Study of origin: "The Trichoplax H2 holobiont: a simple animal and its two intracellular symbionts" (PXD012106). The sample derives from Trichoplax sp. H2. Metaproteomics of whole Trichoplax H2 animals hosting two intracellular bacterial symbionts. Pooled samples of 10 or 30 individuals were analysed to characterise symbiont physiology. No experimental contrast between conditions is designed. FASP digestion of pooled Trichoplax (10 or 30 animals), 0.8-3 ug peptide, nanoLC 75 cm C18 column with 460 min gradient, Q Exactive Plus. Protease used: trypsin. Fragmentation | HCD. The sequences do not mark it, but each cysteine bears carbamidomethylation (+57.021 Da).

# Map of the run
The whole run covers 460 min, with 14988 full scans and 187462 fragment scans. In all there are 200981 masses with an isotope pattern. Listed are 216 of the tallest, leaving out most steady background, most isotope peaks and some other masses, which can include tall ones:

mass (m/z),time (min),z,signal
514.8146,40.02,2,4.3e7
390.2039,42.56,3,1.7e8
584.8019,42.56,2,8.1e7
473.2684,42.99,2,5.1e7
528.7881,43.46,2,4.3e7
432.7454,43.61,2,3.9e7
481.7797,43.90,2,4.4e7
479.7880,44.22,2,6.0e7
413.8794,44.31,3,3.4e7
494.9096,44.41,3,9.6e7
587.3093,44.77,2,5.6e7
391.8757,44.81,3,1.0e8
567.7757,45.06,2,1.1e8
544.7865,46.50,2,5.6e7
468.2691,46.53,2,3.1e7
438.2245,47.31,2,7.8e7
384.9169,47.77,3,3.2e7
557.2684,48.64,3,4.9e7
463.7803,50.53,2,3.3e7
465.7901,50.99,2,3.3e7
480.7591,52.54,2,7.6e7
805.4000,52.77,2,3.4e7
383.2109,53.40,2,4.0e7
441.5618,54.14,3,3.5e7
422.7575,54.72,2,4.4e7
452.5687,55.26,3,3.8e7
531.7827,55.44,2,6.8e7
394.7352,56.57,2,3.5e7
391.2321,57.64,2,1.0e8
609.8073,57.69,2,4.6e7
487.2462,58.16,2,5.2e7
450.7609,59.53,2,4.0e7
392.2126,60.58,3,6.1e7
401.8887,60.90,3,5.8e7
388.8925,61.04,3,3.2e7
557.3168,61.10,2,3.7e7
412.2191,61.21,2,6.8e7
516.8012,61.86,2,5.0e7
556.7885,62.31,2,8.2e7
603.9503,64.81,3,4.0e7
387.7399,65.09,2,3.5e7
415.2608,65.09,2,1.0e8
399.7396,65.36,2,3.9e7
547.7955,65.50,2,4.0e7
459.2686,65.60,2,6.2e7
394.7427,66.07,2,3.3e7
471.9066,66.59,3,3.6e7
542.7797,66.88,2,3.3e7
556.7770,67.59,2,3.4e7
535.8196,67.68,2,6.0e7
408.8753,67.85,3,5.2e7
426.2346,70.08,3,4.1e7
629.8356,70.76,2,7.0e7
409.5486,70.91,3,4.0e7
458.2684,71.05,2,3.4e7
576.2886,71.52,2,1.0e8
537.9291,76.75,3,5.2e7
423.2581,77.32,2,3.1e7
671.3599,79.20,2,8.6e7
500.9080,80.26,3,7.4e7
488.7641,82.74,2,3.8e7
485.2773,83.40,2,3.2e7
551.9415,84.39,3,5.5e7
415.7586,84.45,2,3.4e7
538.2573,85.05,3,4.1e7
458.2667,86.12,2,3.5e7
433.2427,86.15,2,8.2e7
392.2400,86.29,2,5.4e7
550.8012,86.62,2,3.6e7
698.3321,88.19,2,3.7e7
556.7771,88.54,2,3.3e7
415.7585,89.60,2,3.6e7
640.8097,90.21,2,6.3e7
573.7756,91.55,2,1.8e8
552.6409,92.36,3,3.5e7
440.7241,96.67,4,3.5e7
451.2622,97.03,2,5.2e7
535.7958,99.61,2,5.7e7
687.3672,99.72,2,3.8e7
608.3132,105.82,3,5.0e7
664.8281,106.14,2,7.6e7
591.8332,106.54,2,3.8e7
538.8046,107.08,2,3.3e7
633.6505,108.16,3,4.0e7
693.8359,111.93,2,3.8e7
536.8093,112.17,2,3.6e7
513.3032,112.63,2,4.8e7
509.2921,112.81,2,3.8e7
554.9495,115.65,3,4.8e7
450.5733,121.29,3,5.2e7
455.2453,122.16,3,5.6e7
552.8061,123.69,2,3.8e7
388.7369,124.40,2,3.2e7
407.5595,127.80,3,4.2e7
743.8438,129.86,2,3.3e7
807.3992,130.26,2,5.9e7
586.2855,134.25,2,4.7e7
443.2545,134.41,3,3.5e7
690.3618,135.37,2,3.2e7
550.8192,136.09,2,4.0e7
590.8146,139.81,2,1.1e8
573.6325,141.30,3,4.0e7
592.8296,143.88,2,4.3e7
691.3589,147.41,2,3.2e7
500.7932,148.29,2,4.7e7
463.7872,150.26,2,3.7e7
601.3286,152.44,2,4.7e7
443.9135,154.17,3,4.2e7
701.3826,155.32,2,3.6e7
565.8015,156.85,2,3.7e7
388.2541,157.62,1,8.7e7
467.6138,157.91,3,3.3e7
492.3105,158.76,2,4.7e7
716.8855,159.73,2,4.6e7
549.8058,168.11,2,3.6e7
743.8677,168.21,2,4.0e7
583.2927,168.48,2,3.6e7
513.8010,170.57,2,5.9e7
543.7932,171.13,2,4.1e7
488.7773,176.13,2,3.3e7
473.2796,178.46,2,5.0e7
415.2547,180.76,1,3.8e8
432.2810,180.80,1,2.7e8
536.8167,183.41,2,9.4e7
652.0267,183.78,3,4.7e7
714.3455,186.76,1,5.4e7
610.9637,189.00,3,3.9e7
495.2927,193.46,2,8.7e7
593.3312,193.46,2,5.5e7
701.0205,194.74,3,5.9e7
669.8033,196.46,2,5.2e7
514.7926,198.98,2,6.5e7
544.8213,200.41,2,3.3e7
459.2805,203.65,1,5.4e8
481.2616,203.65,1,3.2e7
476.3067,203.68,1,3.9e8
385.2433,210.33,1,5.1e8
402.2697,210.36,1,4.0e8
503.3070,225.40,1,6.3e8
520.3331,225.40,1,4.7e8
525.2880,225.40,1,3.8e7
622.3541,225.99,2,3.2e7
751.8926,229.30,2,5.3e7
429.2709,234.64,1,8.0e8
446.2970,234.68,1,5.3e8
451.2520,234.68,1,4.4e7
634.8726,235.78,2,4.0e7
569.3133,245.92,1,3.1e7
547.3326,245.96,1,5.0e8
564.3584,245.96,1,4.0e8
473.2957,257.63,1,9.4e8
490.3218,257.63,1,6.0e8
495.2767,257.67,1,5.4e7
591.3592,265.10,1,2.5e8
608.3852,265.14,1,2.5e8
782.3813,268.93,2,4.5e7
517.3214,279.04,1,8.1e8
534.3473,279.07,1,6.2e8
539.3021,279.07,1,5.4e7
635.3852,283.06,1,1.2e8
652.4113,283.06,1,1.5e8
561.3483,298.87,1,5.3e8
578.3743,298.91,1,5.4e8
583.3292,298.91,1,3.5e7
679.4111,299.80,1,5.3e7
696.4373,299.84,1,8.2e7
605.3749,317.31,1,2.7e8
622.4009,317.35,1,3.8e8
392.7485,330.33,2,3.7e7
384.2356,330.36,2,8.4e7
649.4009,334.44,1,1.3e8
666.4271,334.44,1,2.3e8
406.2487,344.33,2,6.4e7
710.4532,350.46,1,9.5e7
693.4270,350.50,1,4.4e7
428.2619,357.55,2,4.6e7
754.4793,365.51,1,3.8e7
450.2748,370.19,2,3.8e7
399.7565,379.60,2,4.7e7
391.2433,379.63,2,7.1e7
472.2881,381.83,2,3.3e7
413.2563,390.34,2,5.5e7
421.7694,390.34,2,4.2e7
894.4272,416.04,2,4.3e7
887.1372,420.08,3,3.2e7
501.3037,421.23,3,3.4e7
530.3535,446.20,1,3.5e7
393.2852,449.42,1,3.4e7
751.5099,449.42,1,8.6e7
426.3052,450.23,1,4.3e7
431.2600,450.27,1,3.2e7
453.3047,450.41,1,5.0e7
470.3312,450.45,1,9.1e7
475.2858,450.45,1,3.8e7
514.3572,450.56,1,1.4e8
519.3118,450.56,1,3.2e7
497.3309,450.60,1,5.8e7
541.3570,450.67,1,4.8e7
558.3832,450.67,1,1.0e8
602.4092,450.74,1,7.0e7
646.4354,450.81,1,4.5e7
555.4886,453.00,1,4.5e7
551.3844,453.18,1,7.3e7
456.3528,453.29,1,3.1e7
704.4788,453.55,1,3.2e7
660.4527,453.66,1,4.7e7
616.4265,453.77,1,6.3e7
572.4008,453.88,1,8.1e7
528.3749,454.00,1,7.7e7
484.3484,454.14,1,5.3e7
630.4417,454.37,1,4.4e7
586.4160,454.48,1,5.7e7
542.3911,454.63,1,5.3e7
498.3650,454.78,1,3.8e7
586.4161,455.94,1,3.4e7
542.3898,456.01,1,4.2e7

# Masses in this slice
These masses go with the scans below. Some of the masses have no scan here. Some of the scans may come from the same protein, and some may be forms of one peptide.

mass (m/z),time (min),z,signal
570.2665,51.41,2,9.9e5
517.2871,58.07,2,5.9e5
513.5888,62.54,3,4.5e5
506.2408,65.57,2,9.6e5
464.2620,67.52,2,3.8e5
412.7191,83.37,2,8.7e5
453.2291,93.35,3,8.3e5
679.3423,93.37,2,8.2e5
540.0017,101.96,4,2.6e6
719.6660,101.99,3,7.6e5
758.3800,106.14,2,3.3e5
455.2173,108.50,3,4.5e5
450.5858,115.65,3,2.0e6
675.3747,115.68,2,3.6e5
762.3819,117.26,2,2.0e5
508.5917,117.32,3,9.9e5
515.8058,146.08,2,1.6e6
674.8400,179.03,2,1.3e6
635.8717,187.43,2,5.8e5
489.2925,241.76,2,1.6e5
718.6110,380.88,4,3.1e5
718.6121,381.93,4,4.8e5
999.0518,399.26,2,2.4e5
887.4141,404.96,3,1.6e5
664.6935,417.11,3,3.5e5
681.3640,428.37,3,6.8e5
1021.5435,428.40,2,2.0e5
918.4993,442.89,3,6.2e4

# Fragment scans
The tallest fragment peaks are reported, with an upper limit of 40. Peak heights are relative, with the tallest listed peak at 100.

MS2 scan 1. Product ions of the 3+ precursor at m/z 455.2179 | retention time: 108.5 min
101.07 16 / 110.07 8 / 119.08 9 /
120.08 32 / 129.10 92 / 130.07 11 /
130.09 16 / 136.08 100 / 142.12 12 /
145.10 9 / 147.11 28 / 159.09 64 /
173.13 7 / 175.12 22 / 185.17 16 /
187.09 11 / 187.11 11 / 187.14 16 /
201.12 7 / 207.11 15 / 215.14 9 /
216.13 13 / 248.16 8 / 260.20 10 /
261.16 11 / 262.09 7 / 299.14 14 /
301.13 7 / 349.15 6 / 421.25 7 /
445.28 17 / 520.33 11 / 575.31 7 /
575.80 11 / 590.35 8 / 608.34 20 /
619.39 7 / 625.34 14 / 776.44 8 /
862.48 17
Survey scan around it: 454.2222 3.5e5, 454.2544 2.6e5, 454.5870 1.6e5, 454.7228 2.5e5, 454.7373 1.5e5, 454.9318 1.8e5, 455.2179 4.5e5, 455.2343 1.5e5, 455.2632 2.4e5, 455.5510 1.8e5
Assigned peaks: 129.10 [y1-18], 130.09 [y1-17], 136.08 [imm Y], 147.11 [y1], 159.09 [imm W], 299.14 [a2], 590.35 [y5], 776.44 [y6]
Shortlist: {"YYTCWSDLKK": "very likely"}
Protein: Homogentisate 1,2-dioxygenase (TRIADDRAFT_56615, B3RYN1, Trichoplax adhaerens)

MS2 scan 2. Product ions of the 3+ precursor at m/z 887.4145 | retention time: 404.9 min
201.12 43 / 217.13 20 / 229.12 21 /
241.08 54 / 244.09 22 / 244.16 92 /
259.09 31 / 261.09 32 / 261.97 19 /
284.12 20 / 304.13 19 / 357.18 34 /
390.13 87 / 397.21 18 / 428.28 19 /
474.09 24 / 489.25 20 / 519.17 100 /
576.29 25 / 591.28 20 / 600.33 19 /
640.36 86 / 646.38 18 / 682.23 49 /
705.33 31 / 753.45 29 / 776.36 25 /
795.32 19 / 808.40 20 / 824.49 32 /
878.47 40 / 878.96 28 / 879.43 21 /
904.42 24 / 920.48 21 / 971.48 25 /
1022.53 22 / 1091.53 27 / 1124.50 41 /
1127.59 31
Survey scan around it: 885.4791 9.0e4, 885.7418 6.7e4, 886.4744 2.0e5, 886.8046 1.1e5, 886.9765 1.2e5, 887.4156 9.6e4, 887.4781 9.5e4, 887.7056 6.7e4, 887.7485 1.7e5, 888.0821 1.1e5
Assigned peaks: 201.12 [int LS], 241.08 [b2-18], 244.09 [int NE], 244.16 [y2], 259.09 [b2], 261.09 [int EM], 284.12 [int PDA], 390.13 [b3], 397.21 [int ALPD], 428.28 [y4], 519.17 [b4], 640.36 [y6], 682.23 [b5], 753.45 [y7], 795.32 [b6], 824.49 [y8], 1127.59 [y11]
Shortlist: {"[Acetyl]-SEMEYLSGFGNEFSSEALPDALPK": "very likely"}
Protein: Homogentisate 1,2-dioxygenase (TRIADDRAFT_56615, B3RYN1, Trichoplax adhaerens)

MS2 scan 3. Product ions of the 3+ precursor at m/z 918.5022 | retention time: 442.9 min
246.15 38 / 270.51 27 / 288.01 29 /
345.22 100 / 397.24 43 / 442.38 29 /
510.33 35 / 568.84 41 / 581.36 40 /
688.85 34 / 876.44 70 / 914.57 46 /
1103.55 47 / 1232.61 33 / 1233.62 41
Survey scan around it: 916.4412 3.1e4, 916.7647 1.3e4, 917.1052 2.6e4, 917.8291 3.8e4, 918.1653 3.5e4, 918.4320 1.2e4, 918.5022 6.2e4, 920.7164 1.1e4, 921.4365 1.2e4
Assigned peaks: 246.15 [y2], 345.22 [y3], 397.24 [b4], 510.33 [b5], 581.36 [b6], 876.44 [y8], 1103.55 [y10], 1232.61 [y11], 1233.62 [y11 M+1]
Shortlist: {"SPVLIALIAGEAAEAIENISDDTIVAR at M+2": "very likely"}
Protein: Lysine-specific histone demethylase (TRIADDRAFT_34137, B3SDR4, Trichoplax adhaerens)

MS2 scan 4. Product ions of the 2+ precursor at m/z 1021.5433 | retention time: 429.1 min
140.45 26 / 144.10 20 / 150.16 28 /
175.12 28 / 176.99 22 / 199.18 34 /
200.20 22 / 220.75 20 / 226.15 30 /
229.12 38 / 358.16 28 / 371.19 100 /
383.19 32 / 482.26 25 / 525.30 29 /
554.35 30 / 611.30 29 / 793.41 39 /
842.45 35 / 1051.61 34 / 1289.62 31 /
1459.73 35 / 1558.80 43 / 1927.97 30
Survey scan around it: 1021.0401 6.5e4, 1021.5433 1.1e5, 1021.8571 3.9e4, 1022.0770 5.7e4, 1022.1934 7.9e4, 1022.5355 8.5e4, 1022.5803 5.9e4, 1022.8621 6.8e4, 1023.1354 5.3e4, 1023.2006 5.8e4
Assigned peaks: 175.12 [y1], 229.12 [b2], 371.19 [b4], 842.45 [y8-17], 1289.62 [y12], 1459.73 [y14], 1558.80 [y15]
Shortlist: {"DLAAIVGLSVEDAIQAATER": "very likely"}
Protein: CSN8/PSMD8/EIF3K domain-containing protein (TRIADDRAFT_63749, B3RRY7, Trichoplax adhaerens)

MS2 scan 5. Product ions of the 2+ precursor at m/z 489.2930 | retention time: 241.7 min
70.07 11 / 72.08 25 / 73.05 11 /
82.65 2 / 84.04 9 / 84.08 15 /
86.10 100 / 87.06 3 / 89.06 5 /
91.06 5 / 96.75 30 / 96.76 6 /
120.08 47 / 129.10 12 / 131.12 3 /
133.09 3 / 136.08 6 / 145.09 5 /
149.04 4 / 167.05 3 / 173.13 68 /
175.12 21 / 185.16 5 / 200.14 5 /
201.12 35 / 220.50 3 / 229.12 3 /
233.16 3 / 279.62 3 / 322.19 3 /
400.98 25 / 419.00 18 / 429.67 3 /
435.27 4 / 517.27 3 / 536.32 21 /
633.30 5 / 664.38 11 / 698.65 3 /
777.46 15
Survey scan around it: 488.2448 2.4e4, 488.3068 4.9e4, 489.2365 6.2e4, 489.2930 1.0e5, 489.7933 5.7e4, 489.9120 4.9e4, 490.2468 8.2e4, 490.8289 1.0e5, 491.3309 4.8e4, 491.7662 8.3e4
Assigned peaks: 84.04 [imm Q-17], 86.10 [imm L/I], 120.08 [imm F], 173.13 [a2], 175.12 [y1], 201.12 [b2], 322.19 [y2], 435.27 [y3], 536.32 [y4], 664.38 [y5], 777.46 [y6]
Shortlist: {"SILQTLFR": "near certain"}
Protein: Uncharacterized protein (TRIADDRAFT_55491, B3RV14, Trichoplax adhaerens)

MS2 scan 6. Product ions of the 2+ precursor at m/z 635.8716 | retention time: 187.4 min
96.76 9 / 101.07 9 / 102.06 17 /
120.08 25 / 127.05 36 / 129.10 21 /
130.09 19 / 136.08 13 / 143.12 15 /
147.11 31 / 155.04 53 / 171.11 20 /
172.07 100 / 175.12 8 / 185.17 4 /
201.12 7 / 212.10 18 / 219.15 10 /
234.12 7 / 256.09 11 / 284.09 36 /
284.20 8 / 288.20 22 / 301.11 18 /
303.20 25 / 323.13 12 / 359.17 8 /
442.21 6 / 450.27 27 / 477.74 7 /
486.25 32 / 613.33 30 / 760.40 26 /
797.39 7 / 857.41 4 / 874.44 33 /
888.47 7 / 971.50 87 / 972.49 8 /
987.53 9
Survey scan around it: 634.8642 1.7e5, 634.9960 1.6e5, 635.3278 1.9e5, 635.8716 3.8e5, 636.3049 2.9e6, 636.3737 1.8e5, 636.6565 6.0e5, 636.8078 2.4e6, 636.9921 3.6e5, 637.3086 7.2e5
Assigned peaks: 101.07 [imm Q], 120.08 [imm F], 143.12 [a2], 171.11 [b2], 175.12 [y1], 284.20 [b3], 760.40 [y6], 888.47 [y7], 987.53 [y8]
Shortlist: {"GLLVQNPVQFR": "toss-up"}
Protein: Protein-tyrosine-phosphatase (TRIADDRAFT_55016, B3RQJ9, Trichoplax adhaerens), if the peptide is right
Likely interfering peptide: GNEPNFYFGVK/2 at m/z 636.30, with 147.11 [y1], 172.07 [b2], 301.11 [b3], 303.20 [y3], 450.27 [y4], 613.33 [y5], 874.44 [y7], 971.50 [y8]

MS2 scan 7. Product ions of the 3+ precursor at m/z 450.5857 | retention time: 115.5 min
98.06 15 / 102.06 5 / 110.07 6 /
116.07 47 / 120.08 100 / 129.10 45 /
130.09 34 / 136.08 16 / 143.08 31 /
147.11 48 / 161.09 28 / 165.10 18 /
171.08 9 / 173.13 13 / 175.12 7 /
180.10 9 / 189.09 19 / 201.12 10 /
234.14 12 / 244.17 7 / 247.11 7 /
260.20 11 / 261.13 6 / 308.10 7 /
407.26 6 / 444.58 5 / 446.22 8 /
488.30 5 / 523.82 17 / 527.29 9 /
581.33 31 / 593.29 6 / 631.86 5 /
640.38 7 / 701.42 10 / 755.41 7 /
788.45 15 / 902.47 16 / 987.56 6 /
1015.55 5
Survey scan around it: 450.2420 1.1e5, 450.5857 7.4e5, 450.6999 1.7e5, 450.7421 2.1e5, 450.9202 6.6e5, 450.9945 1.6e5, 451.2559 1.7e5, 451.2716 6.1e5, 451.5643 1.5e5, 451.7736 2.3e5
Assigned peaks: 120.08 [imm F], 129.10 [y1-18], 130.09 [y1-17], 147.11 [y1], 161.09 [a2], 171.08 [b2-18], 189.09 [b2], 260.20 [y2], 407.26 [y3], 444.58 [prec-18(3+)], 488.30 [y8(2+)], 523.82 [y9(2+)], 581.33 [y10(2+)], 631.86 [y11(2+)], 701.42 [y6-17]
Shortlist: {"STDATRPTIFIK": "near certain"}
Protein: Serine protease K12H4.7 (TRIADDRAFT_63413, B3S9X4, Trichoplax adhaerens)

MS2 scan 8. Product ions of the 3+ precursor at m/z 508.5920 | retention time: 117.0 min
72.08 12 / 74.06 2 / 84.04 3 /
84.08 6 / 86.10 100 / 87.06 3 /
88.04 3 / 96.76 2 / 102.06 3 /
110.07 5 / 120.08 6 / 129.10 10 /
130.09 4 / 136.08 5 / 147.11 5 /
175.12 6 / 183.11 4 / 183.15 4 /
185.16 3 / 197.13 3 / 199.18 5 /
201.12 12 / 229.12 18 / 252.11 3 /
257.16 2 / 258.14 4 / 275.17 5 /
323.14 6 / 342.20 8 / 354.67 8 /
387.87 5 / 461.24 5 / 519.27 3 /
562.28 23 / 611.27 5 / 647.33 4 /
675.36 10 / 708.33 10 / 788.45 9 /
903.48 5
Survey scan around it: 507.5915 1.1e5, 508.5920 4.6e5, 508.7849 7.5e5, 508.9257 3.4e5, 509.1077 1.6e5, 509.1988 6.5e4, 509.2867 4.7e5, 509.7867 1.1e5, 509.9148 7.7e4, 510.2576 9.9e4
Assigned peaks: 72.08 [imm V], 84.04 [imm E-18], 86.10 [imm L/I], 87.06 [a1], 102.06 [imm E], 110.07 [imm H], 136.08 [imm Y], 175.12 [y1], 183.11 [int SL-18], 197.13 [int PV], 201.12 [int SL], 252.11 [b2], 323.14 [b3], 354.67 [y6(2+)], 519.27 [b5], 611.27 [y5], 708.33 [y6]
Shortlist: {"NHAPVPSLPGESYR": "very likely"}
Protein: Sulfite oxidase (TRIADDRAFT_22538, B3RRA2, Trichoplax adhaerens)
Likely interfering peptide: IDLITGEQK/2 at m/z 508.78, with 147.11 [y1], 229.12 [b2], 275.17 [y2], 342.20 [b3], 461.24 [y4], 562.28 [y5], 675.36 [y6], 788.45 [y7], 903.48 [y8]

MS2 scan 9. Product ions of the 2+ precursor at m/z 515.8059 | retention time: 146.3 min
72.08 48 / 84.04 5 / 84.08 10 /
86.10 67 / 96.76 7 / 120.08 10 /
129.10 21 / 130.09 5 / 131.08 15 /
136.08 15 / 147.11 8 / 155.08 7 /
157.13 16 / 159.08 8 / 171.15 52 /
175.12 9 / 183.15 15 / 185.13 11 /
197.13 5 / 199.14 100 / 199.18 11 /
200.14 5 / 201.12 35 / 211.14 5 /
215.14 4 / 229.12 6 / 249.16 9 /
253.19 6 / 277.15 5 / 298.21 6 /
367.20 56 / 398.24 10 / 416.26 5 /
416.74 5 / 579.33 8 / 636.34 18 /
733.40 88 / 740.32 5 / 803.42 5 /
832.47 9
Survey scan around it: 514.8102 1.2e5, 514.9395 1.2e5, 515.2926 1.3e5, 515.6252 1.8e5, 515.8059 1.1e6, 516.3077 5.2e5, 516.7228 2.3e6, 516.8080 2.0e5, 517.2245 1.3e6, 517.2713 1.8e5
Assigned peaks: 72.08 [imm V], 86.10 [imm L/I], 136.08 [imm Y], 155.08 [int PG], 171.15 [a2], 175.12 [y1], 197.13 [int VP], 199.14 [b2], 249.16 [int YI-28], 277.15 [int YI], 298.21 [b3], 367.20 [y7(2+)], 416.26 [y4], 416.74 [y8(2+)], 579.33 [y5], 636.34 [y6], 733.40 [y7], 832.47 [y8]
Shortlist: {"VVVPGYIGAR": "near certain"}
Protein: Sulfite oxidase (TRIADDRAFT_22538, B3RRA2, Trichoplax adhaerens)

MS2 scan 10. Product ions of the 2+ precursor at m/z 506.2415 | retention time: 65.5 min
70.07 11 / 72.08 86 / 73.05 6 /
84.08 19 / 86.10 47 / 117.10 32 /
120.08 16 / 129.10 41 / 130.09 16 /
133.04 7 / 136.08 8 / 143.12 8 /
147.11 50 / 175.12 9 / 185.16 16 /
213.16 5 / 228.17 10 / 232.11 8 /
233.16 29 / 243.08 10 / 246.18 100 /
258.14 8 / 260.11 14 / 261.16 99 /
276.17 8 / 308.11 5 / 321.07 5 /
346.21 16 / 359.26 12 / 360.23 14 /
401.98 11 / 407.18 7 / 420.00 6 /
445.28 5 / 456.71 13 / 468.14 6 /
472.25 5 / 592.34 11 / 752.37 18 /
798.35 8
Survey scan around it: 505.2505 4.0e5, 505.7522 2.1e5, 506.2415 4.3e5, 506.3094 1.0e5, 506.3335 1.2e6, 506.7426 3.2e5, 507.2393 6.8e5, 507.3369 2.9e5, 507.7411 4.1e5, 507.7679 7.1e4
Assigned peaks: 72.08 [imm V], 84.08 [imm K-17], 120.08 [imm F], 129.10 [y1-18], 130.09 [y1-17], 133.04 [imm C(cam)], 147.11 [y1], 232.11 [a2], 258.14 [y2-17], 260.11 [b2], 346.21 [y3], 407.18 [int CFV], 445.28 [y4], 456.71 [y7(2+)], 592.34 [y5], 752.37 [y6]
Shortlist: {"VCCFVAQK": "near certain"}
Protein: Caspase 3 (TRIADDRAFT_27764, B3S1J3, Trichoplax adhaerens)

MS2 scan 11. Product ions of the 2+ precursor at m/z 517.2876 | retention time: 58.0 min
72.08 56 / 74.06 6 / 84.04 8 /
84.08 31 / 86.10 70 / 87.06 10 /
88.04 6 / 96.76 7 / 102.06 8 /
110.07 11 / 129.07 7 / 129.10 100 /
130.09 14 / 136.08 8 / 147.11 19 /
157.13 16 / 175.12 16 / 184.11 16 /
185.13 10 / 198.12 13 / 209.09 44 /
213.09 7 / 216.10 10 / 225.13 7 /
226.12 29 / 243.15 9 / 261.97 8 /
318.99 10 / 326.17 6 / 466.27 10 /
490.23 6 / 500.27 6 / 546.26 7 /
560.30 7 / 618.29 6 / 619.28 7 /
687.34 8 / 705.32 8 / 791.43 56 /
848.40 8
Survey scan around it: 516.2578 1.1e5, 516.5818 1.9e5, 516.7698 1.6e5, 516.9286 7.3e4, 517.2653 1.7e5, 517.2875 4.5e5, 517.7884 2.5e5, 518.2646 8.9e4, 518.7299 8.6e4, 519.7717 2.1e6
Assigned peaks: 72.08 [imm V], 84.08 [imm K-17], 86.10 [imm L/I], 87.06 [a1], 88.04 [imm D], 129.10 [y1-18], 130.09 [y1-17], 136.08 [imm Y], 147.11 [y1], 225.13 [b2-18], 226.12 [b2-17], 243.15 [b2], 326.17 [int PLD], 466.27 [y4], 546.26 [int PLDGY], 791.43 [y7]
Shortlist: {"NKPLDGYVK": "very likely"}
Protein: Serine protease K12H4.7 (TRIADDRAFT_63413, B3S9X4, Trichoplax adhaerens)

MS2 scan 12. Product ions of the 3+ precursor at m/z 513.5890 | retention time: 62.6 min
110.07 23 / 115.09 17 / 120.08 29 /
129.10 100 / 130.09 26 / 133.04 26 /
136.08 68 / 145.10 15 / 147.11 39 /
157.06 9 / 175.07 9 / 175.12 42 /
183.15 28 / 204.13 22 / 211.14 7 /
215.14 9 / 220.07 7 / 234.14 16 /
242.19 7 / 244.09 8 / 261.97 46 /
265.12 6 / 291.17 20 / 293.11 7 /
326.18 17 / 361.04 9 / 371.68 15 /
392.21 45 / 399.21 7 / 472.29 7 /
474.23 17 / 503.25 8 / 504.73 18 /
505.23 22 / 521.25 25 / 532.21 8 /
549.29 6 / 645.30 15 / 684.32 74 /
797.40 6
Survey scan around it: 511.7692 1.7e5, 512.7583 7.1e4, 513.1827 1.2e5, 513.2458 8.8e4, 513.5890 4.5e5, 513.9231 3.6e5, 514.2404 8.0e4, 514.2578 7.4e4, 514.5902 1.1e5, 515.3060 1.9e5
Assigned peaks: 129.10 [y1-18], 130.09 [y1-17], 133.04 [imm C(cam)], 136.08 [imm Y], 147.11 [y1], 183.15 [int PL-28], 204.13 [y2], 211.14 [int PL], 242.19 [b2], 244.09 [int QD], 265.12 [int YE-28], 291.17 [y3], 293.11 [int YE], 371.68 [b6(2+)], 392.21 [y4], 399.21 [y7(2+)], 503.25 [y5-18], 521.25 [y5], 532.21 [int KQDC], 645.30 [b5], 684.32 [y6], 797.40 [y7]
Shortlist: {"IKQDCPLYETSGK": "near certain"}
Protein: Lysine-specific histone demethylase (TRIADDRAFT_34137, B3SDR4, Trichoplax adhaerens)

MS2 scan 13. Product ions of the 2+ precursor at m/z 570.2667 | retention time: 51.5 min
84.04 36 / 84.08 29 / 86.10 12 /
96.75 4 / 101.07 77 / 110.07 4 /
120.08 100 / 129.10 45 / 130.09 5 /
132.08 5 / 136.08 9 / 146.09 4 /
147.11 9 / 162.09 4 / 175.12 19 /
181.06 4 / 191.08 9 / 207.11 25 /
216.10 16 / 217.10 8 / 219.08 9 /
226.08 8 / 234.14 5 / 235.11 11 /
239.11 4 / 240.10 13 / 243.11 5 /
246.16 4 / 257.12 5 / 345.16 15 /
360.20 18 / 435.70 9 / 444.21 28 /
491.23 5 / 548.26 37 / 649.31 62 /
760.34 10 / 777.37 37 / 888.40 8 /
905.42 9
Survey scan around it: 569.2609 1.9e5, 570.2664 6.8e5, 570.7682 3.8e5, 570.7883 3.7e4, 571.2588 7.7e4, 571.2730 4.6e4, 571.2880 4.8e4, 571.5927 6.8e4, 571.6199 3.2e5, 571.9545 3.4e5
Assigned peaks: 84.04 [imm Q-17], 101.07 [imm Q], 120.08 [imm F], 175.12 [y1], 207.11 [a2], 216.10 [int SQ], 217.10 [b2-18], 235.11 [b2], 246.16 [y2], 257.12 [int QQ], 345.16 [b3-18], 360.20 [y3], 444.21 [y8-18(2+)], 548.26 [y5], 649.31 [y6], 760.34 [y7-17], 777.37 [y7], 888.40 [y8-17], 905.42 [y8]
Shortlist: {"FSQQTGMNAR": "near certain"}
Protein: Caspase 3 (TRIADDRAFT_27764, B3S1J3, Trichoplax adhaerens)

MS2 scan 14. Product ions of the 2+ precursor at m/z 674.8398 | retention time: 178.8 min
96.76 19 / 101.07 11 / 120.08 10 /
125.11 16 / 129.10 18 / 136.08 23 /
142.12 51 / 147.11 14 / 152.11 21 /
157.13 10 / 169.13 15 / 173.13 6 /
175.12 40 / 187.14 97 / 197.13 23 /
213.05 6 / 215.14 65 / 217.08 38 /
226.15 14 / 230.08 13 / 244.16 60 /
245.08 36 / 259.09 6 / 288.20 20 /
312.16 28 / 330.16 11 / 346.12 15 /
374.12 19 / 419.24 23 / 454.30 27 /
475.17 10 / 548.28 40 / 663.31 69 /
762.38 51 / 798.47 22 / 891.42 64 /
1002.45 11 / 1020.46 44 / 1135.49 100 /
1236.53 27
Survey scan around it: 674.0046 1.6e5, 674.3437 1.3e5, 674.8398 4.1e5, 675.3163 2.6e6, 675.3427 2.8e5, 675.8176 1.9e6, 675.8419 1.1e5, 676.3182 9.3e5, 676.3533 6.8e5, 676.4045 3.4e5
Assigned peaks: 129.10 [y1-18], 136.08 [imm Y], 147.11 [y1], 213.05 [b2-17], 226.15 [y2-18], 230.08 [b2], 244.16 [y2], 454.30 [y4], 798.47 [y8]
Shortlist: {"DNTGYGSSIPIPK": "very likely"}
Protein: Sulfite oxidase (TRIADDRAFT_22538, B3RRA2, Trichoplax adhaerens)

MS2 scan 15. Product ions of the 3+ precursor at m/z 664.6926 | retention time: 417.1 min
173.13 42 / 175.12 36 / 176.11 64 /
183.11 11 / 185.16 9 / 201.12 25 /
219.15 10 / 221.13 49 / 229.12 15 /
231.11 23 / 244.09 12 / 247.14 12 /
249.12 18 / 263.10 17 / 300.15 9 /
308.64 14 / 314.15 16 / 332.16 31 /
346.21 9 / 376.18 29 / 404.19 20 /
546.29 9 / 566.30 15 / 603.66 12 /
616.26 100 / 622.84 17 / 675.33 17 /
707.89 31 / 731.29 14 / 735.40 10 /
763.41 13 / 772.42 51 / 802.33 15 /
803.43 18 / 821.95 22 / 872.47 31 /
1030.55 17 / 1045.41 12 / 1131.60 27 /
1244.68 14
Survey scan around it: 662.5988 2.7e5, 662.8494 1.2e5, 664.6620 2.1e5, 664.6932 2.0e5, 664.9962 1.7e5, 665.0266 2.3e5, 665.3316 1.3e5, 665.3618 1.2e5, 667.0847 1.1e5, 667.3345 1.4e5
Assigned peaks: 173.13 [int TV-28], 175.12 [y1], 183.11 [int TV-18], 201.12 [int TV], 221.13 [a2], 229.12 [int VE], 231.11 [b2-18], 249.12 [b2], 300.15 [int EGL], 332.16 [b3-18], 546.29 [y4], 566.30 [y9(2+)], 622.84 [y10(2+)], 675.33 [y5], 707.89 [y12(2+)], 763.41 [y13-18(2+)], 772.42 [y13(2+)], 821.95 [y14(2+)], 872.47 [y15(2+)], 1030.55 [y8], 1131.60 [y9], 1244.68 [y10]
Shortlist: {"FTTVEGLLTNLKEELER": "near certain"}
Protein: Zinc finger ZPR1-type domain-containing protein (TRIADDRAFT_63291, B3RTP6, Trichoplax adhaerens)
Likely interfering peptide: FDLIFVVLDQADPDNDR/3 at m/z 664.66, with 263.10 [b2], 376.18 [b3], 404.19 [y3], 616.26 [y5], 731.29 [y6], 735.40 [b6], 802.33 [y7], 1045.41 [y9]

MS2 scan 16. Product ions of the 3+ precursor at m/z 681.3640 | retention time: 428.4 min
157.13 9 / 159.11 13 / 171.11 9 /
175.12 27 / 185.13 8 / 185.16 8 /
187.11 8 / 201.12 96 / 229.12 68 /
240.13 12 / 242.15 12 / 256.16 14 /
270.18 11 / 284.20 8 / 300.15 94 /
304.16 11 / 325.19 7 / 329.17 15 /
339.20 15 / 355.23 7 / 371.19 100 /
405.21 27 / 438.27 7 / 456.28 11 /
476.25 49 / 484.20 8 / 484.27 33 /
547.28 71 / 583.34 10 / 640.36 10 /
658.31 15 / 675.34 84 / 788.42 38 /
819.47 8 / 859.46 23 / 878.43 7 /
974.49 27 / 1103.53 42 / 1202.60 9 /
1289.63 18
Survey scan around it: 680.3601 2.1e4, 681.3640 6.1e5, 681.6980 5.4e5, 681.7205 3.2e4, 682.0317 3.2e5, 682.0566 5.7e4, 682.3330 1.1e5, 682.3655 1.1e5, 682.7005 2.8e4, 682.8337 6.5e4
The same neutral mass as scan 4, in a different charge state. Shared peaks include scan 4's b2, b4, y1 and y12.
Assigned peaks: 157.13 [int LA-28], 159.11 [int SV-28], 171.11 [int GL], 175.12 [y1], 185.13 [int LA], 187.11 [int SV], 201.12 [a2], 229.12 [b2], 242.15 [int IQ], 256.16 [int LAA], 270.18 [int IVG], 284.20 [int AIV], 300.15 [b3], 304.16 [y2], 329.17 [y6-18(2+)], 355.23 [int AAIV], 371.19 [b4], 405.21 [y3], 456.28 [a5], 476.25 [y4], 484.27 [b5], 547.28 [y5], 583.34 [b6], 640.36 [b7], 658.31 [y6-17], 675.34 [y6], 788.42 [y7], 859.46 [y8], 974.49 [y9], 1103.53 [y10], 1202.60 [y11], 1289.63 [y12]
Shortlist: {"DLAAIVGLSVEDAIQAATER": "near certain"}
Protein: CSN8/PSMD8/EIF3K domain-containing protein (TRIADDRAFT_63749, B3RRY7, Trichoplax adhaerens)

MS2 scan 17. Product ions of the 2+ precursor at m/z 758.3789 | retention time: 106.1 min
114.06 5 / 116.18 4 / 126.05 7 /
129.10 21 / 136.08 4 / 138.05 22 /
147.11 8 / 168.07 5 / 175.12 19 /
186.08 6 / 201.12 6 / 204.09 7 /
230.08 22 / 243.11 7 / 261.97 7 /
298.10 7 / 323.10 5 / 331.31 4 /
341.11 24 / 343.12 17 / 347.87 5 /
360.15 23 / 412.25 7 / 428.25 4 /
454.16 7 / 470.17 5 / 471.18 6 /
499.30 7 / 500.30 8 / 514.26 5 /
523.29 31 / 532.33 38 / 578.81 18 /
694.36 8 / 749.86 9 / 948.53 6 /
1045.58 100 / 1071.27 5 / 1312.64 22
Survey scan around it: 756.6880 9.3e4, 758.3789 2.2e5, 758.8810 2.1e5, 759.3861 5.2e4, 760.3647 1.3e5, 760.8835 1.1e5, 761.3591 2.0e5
Assigned peaks: 114.06 [b1], 175.12 [y1], 230.08 [int DN], 243.11 [int NQ], 343.12 [b3], 454.16 [b4-17], 471.18 [b4], 514.26 [int PSSNK], 523.29 [y9(2+)], 532.33 [y4], 578.81 [y10-17(2+)], 749.86 [prec-17(2+)], 948.53 [y8], 1045.58 [y9]
Shortlist: {"[Acetyl]-ADNQPSSNKPLFR": "near certain"}
Protein: Zinc finger ZPR1-type domain-containing protein (TRIADDRAFT_63291, B3RTP6, Trichoplax adhaerens)

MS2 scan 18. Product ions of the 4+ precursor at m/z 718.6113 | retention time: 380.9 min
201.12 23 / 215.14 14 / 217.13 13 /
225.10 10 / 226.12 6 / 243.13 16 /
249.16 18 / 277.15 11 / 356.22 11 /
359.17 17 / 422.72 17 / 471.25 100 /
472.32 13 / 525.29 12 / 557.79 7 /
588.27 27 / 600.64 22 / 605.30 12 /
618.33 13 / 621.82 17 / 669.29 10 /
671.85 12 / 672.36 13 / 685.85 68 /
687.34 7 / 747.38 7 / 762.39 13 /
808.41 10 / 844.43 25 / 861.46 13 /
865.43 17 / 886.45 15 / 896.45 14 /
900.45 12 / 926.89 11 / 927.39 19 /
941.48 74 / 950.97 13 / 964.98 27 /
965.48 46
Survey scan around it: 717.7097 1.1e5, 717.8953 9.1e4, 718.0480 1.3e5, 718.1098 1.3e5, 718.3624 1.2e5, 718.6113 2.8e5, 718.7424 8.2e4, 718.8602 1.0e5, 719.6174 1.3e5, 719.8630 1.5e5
Assigned peaks: 201.12 [int TV], 226.12 [int QP], 359.17 [int PFN], 422.72 [y7(2+)], 471.25 [y8(2+)], 472.32 [y4], 525.29 [b4], 557.79 [b9(2+)], 600.64 [b15(3+)], 621.82 [b10(2+)], 672.36 [b5], 685.85 [b11(2+)], 747.38 [y6], 844.43 [y7], 900.45 [b15(2+)], 941.48 [y8], 964.98 [b16(2+)], 965.48 [b16(2+) M+1]
Shortlist: {"RRPDFTVNQQQPFNAEPPCDALIR at M+2": "very likely"}
Protein: Sulfite oxidase (TRIADDRAFT_22538, B3RRA2, Trichoplax adhaerens)

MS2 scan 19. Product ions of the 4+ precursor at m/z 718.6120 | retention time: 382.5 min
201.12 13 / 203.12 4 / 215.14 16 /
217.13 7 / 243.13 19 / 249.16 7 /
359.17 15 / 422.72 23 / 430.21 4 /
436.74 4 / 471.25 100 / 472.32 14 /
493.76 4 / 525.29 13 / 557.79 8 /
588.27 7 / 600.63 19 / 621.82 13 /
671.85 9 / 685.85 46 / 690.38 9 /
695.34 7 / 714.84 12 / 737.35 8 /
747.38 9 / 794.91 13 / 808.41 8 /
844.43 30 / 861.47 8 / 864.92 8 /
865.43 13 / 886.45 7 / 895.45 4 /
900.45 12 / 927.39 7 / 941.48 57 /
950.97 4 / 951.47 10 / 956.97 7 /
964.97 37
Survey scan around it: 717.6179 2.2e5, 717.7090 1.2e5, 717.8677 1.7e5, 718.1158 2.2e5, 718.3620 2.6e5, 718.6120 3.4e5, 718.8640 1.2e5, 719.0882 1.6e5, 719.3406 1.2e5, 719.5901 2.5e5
Assigned peaks: 201.12 [int TV], 359.17 [int PFN], 422.72 [y7(2+)], 430.21 [int PFNA], 436.74 [b7(2+)], 471.25 [y8(2+)], 472.32 [y4], 493.76 [b8(2+)], 525.29 [b4], 557.79 [b9(2+)], 600.63 [b15(3+)], 621.82 [b10(2+)], 685.85 [b11(2+)], 747.38 [y6], 844.43 [y7], 864.92 [b14(2+)], 900.45 [b15(2+)], 941.48 [y8], 964.97 [b16(2+)]
Shortlist: {"RRPDFTVNQQQPFNAEPPCDALIR at M+2": "near certain"}
Protein: Sulfite oxidase (TRIADDRAFT_22538, B3RRA2, Trichoplax adhaerens)

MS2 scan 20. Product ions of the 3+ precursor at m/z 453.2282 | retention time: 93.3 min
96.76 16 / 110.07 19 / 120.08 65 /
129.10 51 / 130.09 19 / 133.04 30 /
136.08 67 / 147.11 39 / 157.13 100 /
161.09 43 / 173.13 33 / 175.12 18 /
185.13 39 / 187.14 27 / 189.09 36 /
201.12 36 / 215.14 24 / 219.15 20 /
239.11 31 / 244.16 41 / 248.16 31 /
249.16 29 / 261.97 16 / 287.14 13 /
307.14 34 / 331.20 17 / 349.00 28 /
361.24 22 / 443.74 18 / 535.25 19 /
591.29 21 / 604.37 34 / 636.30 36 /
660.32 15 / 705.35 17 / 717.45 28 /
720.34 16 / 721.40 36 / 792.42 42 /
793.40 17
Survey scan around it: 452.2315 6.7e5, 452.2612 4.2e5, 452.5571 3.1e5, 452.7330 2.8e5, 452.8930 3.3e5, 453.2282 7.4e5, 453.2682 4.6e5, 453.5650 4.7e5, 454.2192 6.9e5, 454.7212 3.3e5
Assigned peaks: 110.07 [imm H], 129.10 [y1-18], 130.09 [y1-17], 133.04 [imm C(cam)], 147.11 [y1], 239.11 [b2], 307.14 [y2], 535.25 [y4], 591.29 [b6-18], 636.30 [y5]
Shortlist: {"HTPATTLTDLCK": "very likely"}
Protein: Serine protease K12H4.7 (TRIADDRAFT_63413, B3S9X4, Trichoplax adhaerens)

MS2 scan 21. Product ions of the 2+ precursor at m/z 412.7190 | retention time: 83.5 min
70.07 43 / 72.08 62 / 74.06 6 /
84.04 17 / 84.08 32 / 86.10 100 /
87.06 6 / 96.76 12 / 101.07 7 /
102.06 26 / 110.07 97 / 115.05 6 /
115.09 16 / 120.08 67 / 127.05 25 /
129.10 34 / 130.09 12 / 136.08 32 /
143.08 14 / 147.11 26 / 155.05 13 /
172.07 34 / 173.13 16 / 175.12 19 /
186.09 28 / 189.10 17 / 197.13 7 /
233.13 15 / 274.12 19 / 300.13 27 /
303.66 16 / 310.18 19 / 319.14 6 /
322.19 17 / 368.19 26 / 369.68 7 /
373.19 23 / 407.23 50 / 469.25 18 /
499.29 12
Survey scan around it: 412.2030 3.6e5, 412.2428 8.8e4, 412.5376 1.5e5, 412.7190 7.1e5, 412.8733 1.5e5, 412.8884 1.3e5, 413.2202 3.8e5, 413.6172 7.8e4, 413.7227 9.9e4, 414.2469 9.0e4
Assigned peaks: 70.07 [imm P], 72.08 [imm V], 84.08 [imm K-17], 87.06 [imm N], 120.08 [imm F], 129.10 [y1-18], 130.09 [y1-17], 136.08 [imm Y], 147.11 [y1], 155.05 [b2-17], 172.07 [b2], 310.18 [y2], 319.14 [b3], 407.23 [y3]
Shortlist: {"GNFVPYK": "near certain"}
Protein: Homogentisate 1,2-dioxygenase (TRIADDRAFT_56615, B3RYN1, Trichoplax adhaerens)

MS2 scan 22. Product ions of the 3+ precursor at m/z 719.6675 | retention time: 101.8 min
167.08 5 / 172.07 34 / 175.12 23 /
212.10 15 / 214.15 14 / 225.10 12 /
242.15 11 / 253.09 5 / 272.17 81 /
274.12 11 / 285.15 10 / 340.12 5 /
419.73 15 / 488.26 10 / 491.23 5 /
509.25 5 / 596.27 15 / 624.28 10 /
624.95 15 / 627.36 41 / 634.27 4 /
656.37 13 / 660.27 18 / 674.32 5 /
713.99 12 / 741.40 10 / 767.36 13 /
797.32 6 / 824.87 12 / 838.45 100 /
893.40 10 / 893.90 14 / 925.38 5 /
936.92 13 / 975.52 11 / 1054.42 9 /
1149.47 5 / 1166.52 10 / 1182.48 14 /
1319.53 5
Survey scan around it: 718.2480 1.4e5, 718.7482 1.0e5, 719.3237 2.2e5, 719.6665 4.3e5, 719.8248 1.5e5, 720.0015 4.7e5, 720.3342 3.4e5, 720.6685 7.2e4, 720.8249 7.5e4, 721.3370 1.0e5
Assigned peaks: 172.07 [b2], 175.12 [y1], 212.10 [int PN], 214.15 [int QL-28], 225.10 [int SH], 242.15 [int QL], 253.09 [int HD], 285.15 [b3], 340.12 [int SHD], 419.73 [y7(2+)], 488.26 [y8(2+)], 491.23 [b5-18], 509.25 [b5], 624.95 [y15(3+)], 627.36 [y5], 660.27 [b11(2+)], 674.32 [y11(2+)], 713.99 [prec-17(3+)], 741.40 [y6], 767.36 [y12(2+)], 824.87 [y13(2+)], 838.45 [y7], 893.40 [y14(2+)], 893.90 [y14(2+) M+1], 925.38 [b8], 936.92 [y15(2+)], 975.52 [y8], 1054.42 [b9], 1182.48 [b10], 1319.53 [b11]
Shortlist: {"GNLSHDWDEQHPNPNQLR": "near certain"}
Protein: Homogentisate 1,2-dioxygenase (TRIADDRAFT_56615, B3RYN1, Trichoplax adhaerens)

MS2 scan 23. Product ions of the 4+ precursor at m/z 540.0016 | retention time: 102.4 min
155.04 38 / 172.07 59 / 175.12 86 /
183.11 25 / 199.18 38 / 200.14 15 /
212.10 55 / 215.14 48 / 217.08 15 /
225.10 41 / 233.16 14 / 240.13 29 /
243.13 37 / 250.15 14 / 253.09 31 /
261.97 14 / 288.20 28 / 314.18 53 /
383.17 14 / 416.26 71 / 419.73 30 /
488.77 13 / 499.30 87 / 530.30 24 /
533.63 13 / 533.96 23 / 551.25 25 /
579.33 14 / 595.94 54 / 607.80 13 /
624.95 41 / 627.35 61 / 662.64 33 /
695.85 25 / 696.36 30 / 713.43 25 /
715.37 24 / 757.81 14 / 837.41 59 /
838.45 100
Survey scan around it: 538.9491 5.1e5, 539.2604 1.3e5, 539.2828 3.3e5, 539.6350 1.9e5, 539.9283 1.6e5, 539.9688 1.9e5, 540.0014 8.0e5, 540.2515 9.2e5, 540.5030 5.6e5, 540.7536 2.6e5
Same neutral mass as scan 22, in a different charge state. Shared peaks include that scan's b2, y1, y5, y7, y7(2+) and y15(3+).
Assigned peaks: 155.04 [b2-17], 172.07 [b2], 175.12 [y1], 212.10 [int PN], 225.10 [int SH], 253.09 [int HD], 288.20 [y2], 314.18 [y5(2+)], 416.26 [y3], 419.73 [y7(2+)], 530.30 [y4], 595.94 [y14(3+)], 607.80 [y10-18(2+)], 624.95 [y15(3+)], 627.35 [y5], 662.64 [y16(3+)], 838.45 [y7]
Shortlist: {"GNLSHDWDEQHPNPNQLR": "near certain"}
Protein: Homogentisate 1,2-dioxygenase (TRIADDRAFT_56615, B3RYN1, Trichoplax adhaerens)

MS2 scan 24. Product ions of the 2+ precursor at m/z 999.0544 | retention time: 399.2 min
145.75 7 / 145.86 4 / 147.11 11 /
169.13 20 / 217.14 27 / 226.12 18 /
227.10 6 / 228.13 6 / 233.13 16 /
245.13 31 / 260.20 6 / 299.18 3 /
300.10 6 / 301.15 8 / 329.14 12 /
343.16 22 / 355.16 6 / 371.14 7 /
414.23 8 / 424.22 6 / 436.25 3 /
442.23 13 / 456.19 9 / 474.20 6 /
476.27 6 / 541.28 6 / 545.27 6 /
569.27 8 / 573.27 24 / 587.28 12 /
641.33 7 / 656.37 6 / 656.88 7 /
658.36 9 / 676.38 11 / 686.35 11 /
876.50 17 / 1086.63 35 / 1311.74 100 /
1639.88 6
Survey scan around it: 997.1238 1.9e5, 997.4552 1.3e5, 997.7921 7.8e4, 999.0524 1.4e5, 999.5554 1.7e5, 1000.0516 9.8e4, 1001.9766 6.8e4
Assigned peaks: 147.11 [y1], 217.14 [a2], 226.12 [int PQ], 228.13 [int IGG], 245.13 [b2], 260.20 [y2], 329.14 [int GGDV], 343.16 [int IGGD], 436.25 [int PQPI], 476.27 [y4], 569.27 [b6-18], 587.28 [b6], 656.37 [y12(2+)], 656.88 [y12(2+) M+1], 658.36 [a7], 676.38 [y6], 686.35 [b7], 876.50 [y8], 1086.63 [y10], 1311.74 [y12], 1639.88 [y16]
Shortlist: {"LMIGGDVPQPISLSLSELK": "near certain"}
Protein: Sulfite oxidase (TRIADDRAFT_22538, B3RRA2, Trichoplax adhaerens)

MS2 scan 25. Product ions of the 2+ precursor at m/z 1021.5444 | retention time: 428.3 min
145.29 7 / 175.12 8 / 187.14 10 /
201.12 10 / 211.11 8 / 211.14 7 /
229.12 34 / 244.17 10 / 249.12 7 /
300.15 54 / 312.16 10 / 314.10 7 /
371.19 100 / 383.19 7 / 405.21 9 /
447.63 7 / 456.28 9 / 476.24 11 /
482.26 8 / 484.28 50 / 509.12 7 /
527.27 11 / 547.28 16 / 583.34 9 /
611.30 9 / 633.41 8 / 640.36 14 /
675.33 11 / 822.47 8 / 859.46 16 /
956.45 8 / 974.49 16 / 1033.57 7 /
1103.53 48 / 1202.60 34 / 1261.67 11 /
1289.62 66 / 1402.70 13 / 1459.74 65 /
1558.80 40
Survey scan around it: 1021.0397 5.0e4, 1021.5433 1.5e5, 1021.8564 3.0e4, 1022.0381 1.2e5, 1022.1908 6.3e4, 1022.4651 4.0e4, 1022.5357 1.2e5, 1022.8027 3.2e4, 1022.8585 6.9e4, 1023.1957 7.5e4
The same precursor as scan 4. The peaks in common include that scan's b2, b4, y1, y12, y14 and y15.
Assigned peaks: 175.12 [y1], 201.12 [a2], 211.11 [b2-18], 229.12 [b2], 300.15 [b3], 371.19 [b4], 405.21 [y3], 456.28 [a5], 476.24 [y4], 484.28 [b5], 547.28 [y5], 583.34 [b6], 640.36 [b7], 675.33 [y6], 822.47 [b9-18], 859.46 [y8], 974.49 [y9], 1103.53 [y10], 1202.60 [y11], 1289.62 [y12], 1402.70 [y13], 1459.74 [y14], 1558.80 [y15]
Shortlist: {"DLAAIVGLSVEDAIQAATER": "near certain"}
Protein: CSN8/PSMD8/EIF3K domain-containing protein (TRIADDRAFT_63749, B3RRY7, Trichoplax adhaerens)

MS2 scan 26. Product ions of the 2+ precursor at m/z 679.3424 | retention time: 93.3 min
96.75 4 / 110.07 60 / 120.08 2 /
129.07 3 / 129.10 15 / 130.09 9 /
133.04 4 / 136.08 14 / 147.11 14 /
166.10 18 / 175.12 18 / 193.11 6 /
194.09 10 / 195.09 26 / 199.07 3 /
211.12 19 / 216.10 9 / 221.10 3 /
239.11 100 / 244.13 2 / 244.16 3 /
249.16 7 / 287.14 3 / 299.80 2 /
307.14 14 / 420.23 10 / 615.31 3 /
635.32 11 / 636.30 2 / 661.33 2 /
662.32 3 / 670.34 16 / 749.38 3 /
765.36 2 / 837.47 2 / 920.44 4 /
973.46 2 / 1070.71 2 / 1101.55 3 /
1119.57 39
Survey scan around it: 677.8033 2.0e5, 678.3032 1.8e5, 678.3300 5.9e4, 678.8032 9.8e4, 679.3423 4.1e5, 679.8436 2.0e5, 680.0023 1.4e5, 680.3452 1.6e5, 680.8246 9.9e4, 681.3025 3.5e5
Same neutral mass as scan 20, at another charge and at about the same time. Recurring here: scan 20's b2, y1, y2 and y5.
Assigned peaks: 110.07 [imm H], 129.10 [y1-18], 130.09 [y1-17], 133.04 [imm C(cam)], 147.11 [y1], 211.12 [a2], 221.10 [b2-18], 239.11 [b2], 307.14 [y2], 420.23 [y3], 636.30 [y5], 670.34 [prec-18(2+)], 920.44 [b9-18], 1101.55 [y10-18], 1119.57 [y10]
Shortlist: {"HTPATTLTDLCK": "near certain"}
Protein: Serine protease K12H4.7 (TRIADDRAFT_63413, B3S9X4, Trichoplax adhaerens)

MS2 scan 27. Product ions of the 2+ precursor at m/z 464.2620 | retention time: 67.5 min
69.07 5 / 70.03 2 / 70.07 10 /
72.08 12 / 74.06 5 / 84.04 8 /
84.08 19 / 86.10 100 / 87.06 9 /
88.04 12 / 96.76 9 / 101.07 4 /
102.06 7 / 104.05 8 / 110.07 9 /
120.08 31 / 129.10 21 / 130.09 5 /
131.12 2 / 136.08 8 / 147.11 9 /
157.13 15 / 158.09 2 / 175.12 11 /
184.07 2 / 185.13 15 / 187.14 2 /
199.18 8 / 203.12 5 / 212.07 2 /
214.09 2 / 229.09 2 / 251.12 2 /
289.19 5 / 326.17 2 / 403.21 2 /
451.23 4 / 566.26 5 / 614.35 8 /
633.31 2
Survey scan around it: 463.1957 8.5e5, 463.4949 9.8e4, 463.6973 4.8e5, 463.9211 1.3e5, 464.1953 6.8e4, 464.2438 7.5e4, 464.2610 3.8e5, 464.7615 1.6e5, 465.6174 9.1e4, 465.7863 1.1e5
Assigned peaks: 70.07 [imm P], 72.08 [imm V], 84.04 [imm E-18], 84.08 [imm K-17], 86.10 [imm L/I], 102.06 [imm E], 129.10 [y1-18], 130.09 [y1-17], 147.11 [y1], 157.13 [a2], 185.13 [b2], 289.19 [y3], 326.17 [int PEV], 614.35 [y6]
Shortlist: {"IAEPEVAAK": "near certain"}
Protein: Zinc finger ZPR1-type domain-containing protein (TRIADDRAFT_63291, B3RTP6, Trichoplax adhaerens)

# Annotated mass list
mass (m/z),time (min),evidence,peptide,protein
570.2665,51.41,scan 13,FSQQTGMNAR,Caspase 3 (B3S1J3)
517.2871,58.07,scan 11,NKPLDGYVK,Serine protease K12H4.7 (B3S9X4)
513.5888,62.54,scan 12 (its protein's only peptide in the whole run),IKQDCPLYETSGK,Lysine-specific histone demethylase (B3SDR4) (rests on one peptide)
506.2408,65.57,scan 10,VCCFVAQK,Caspase 3 (B3S1J3)
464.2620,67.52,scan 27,IAEPEVAAK,Zinc finger ZPR1-type domain-containing protein (B3RTP6)
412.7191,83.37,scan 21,GNFVPYK,"Homogentisate 1,2-dioxygenase (B3RYN1)"
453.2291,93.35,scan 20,HTPATTLTDLCK,Serine protease K12H4.7 (B3S9X4)
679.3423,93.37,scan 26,HTPATTLTDLCK,Serine protease K12H4.7 (B3S9X4)
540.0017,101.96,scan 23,GNLSHDWDEQHPNPNQLR,"Homogentisate 1,2-dioxygenase (B3RYN1)"
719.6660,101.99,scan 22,GNLSHDWDEQHPNPNQLR,"Homogentisate 1,2-dioxygenase (B3RYN1)"
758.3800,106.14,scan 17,[Acetyl]-ADNQPSSNKPLFR,Zinc finger ZPR1-type domain-containing protein (B3RTP6)
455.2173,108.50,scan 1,YYTCWSDLKK,"Homogentisate 1,2-dioxygenase (B3RYN1)"
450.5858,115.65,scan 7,STDATRPTIFIK,Serine protease K12H4.7 (B3S9X4)
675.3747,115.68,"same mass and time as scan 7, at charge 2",STDATRPTIFIK,Serine protease K12H4.7 (B3S9X4)
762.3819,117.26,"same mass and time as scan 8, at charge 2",NHAPVPSLPGESYR,Sulfite oxidase (B3RRA2)
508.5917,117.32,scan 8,NHAPVPSLPGESYR,Sulfite oxidase (B3RRA2)
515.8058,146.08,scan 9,VVVPGYIGAR,Sulfite oxidase (B3RRA2)
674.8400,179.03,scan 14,DNTGYGSSIPIPK,Sulfite oxidase (B3RRA2)
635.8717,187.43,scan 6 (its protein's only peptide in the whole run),GLLVQNPVQFR (uncertain),"Protein-tyrosine-phosphatase (B3RQJ9), if the peptide is right (rests on one peptide)"
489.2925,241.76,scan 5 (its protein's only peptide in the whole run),SILQTLFR,Uncharacterized protein (B3RV14) (rests on one peptide)
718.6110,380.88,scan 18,RRPDFTVNQQQPFNAEPPCDALIR at M+2,Sulfite oxidase (B3RRA2)
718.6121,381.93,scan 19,RRPDFTVNQQQPFNAEPPCDALIR at M+2,Sulfite oxidase (B3RRA2)
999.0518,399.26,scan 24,LMIGGDVPQPISLSLSELK,Sulfite oxidase (B3RRA2)
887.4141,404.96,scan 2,[Acetyl]-SEMEYLSGFGNEFSSEALPDALPK,"Homogentisate 1,2-dioxygenase (B3RYN1)"
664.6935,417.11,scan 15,FTTVEGLLTNLKEELER,Zinc finger ZPR1-type domain-containing protein (B3RTP6)
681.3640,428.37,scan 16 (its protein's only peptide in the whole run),DLAAIVGLSVEDAIQAATER,CSN8/PSMD8/EIF3K domain-containing protein (B3RRY7) (rests on one peptide)
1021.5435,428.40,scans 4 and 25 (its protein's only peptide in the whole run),DLAAIVGLSVEDAIQAATER,CSN8/PSMD8/EIF3K domain-containing protein (B3RRY7) (rests on one peptide)
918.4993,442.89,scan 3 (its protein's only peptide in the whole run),SPVLIALIAGEAAEAIENISDDTIVAR at M+2,Lysine-specific histone demethylase (B3SDR4) (rests on one peptide)

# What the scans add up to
- Scans 1, 2, 21, 22 and 23: 4 peptides of Homogentisate 1,2-dioxygenase (TRIADDRAFT_56615, B3RYN1, Trichoplax adhaerens). These scans cover residues 2-25, 77-94, 267-273 and 419-428 of its 436 residues.
- Scans 3 and 12: 2 peptides of Lysine-specific histone demethylase (TRIADDRAFT_34137, B3SDR4, Trichoplax adhaerens). These scans cover residues 258-270 and 611-637 of its 761 residues.
- Scans 7, 11, 20 and 26: 3 peptides of Serine protease K12H4.7 (TRIADDRAFT_63413, B3S9X4, Trichoplax adhaerens). These scans cover residues 241-252, 257-265 and 390-401 of its 439 residues.
- Scans 8, 9, 14, 18, 19 and 24: 5 peptides of Sulfite oxidase (TRIADDRAFT_22538, B3RRA2, Trichoplax adhaerens). These scans cover residues 9-32, 45-77, 154-166 and 195-204 of its 377 residues.
- Scans 10 and 13: 2 peptides of Caspase 3 (TRIADDRAFT_27764, B3S1J3, Trichoplax adhaerens). These scans cover residues 5-14 and 186-193 of its 234 residues.
- Scans 15, 17 and 27: 3 peptides of Zinc finger ZPR1-type domain-containing protein (TRIADDRAFT_63291, B3RTP6, Trichoplax adhaerens). These scans cover residues 2-14, 148-156 and 317-333 of its 429 residues.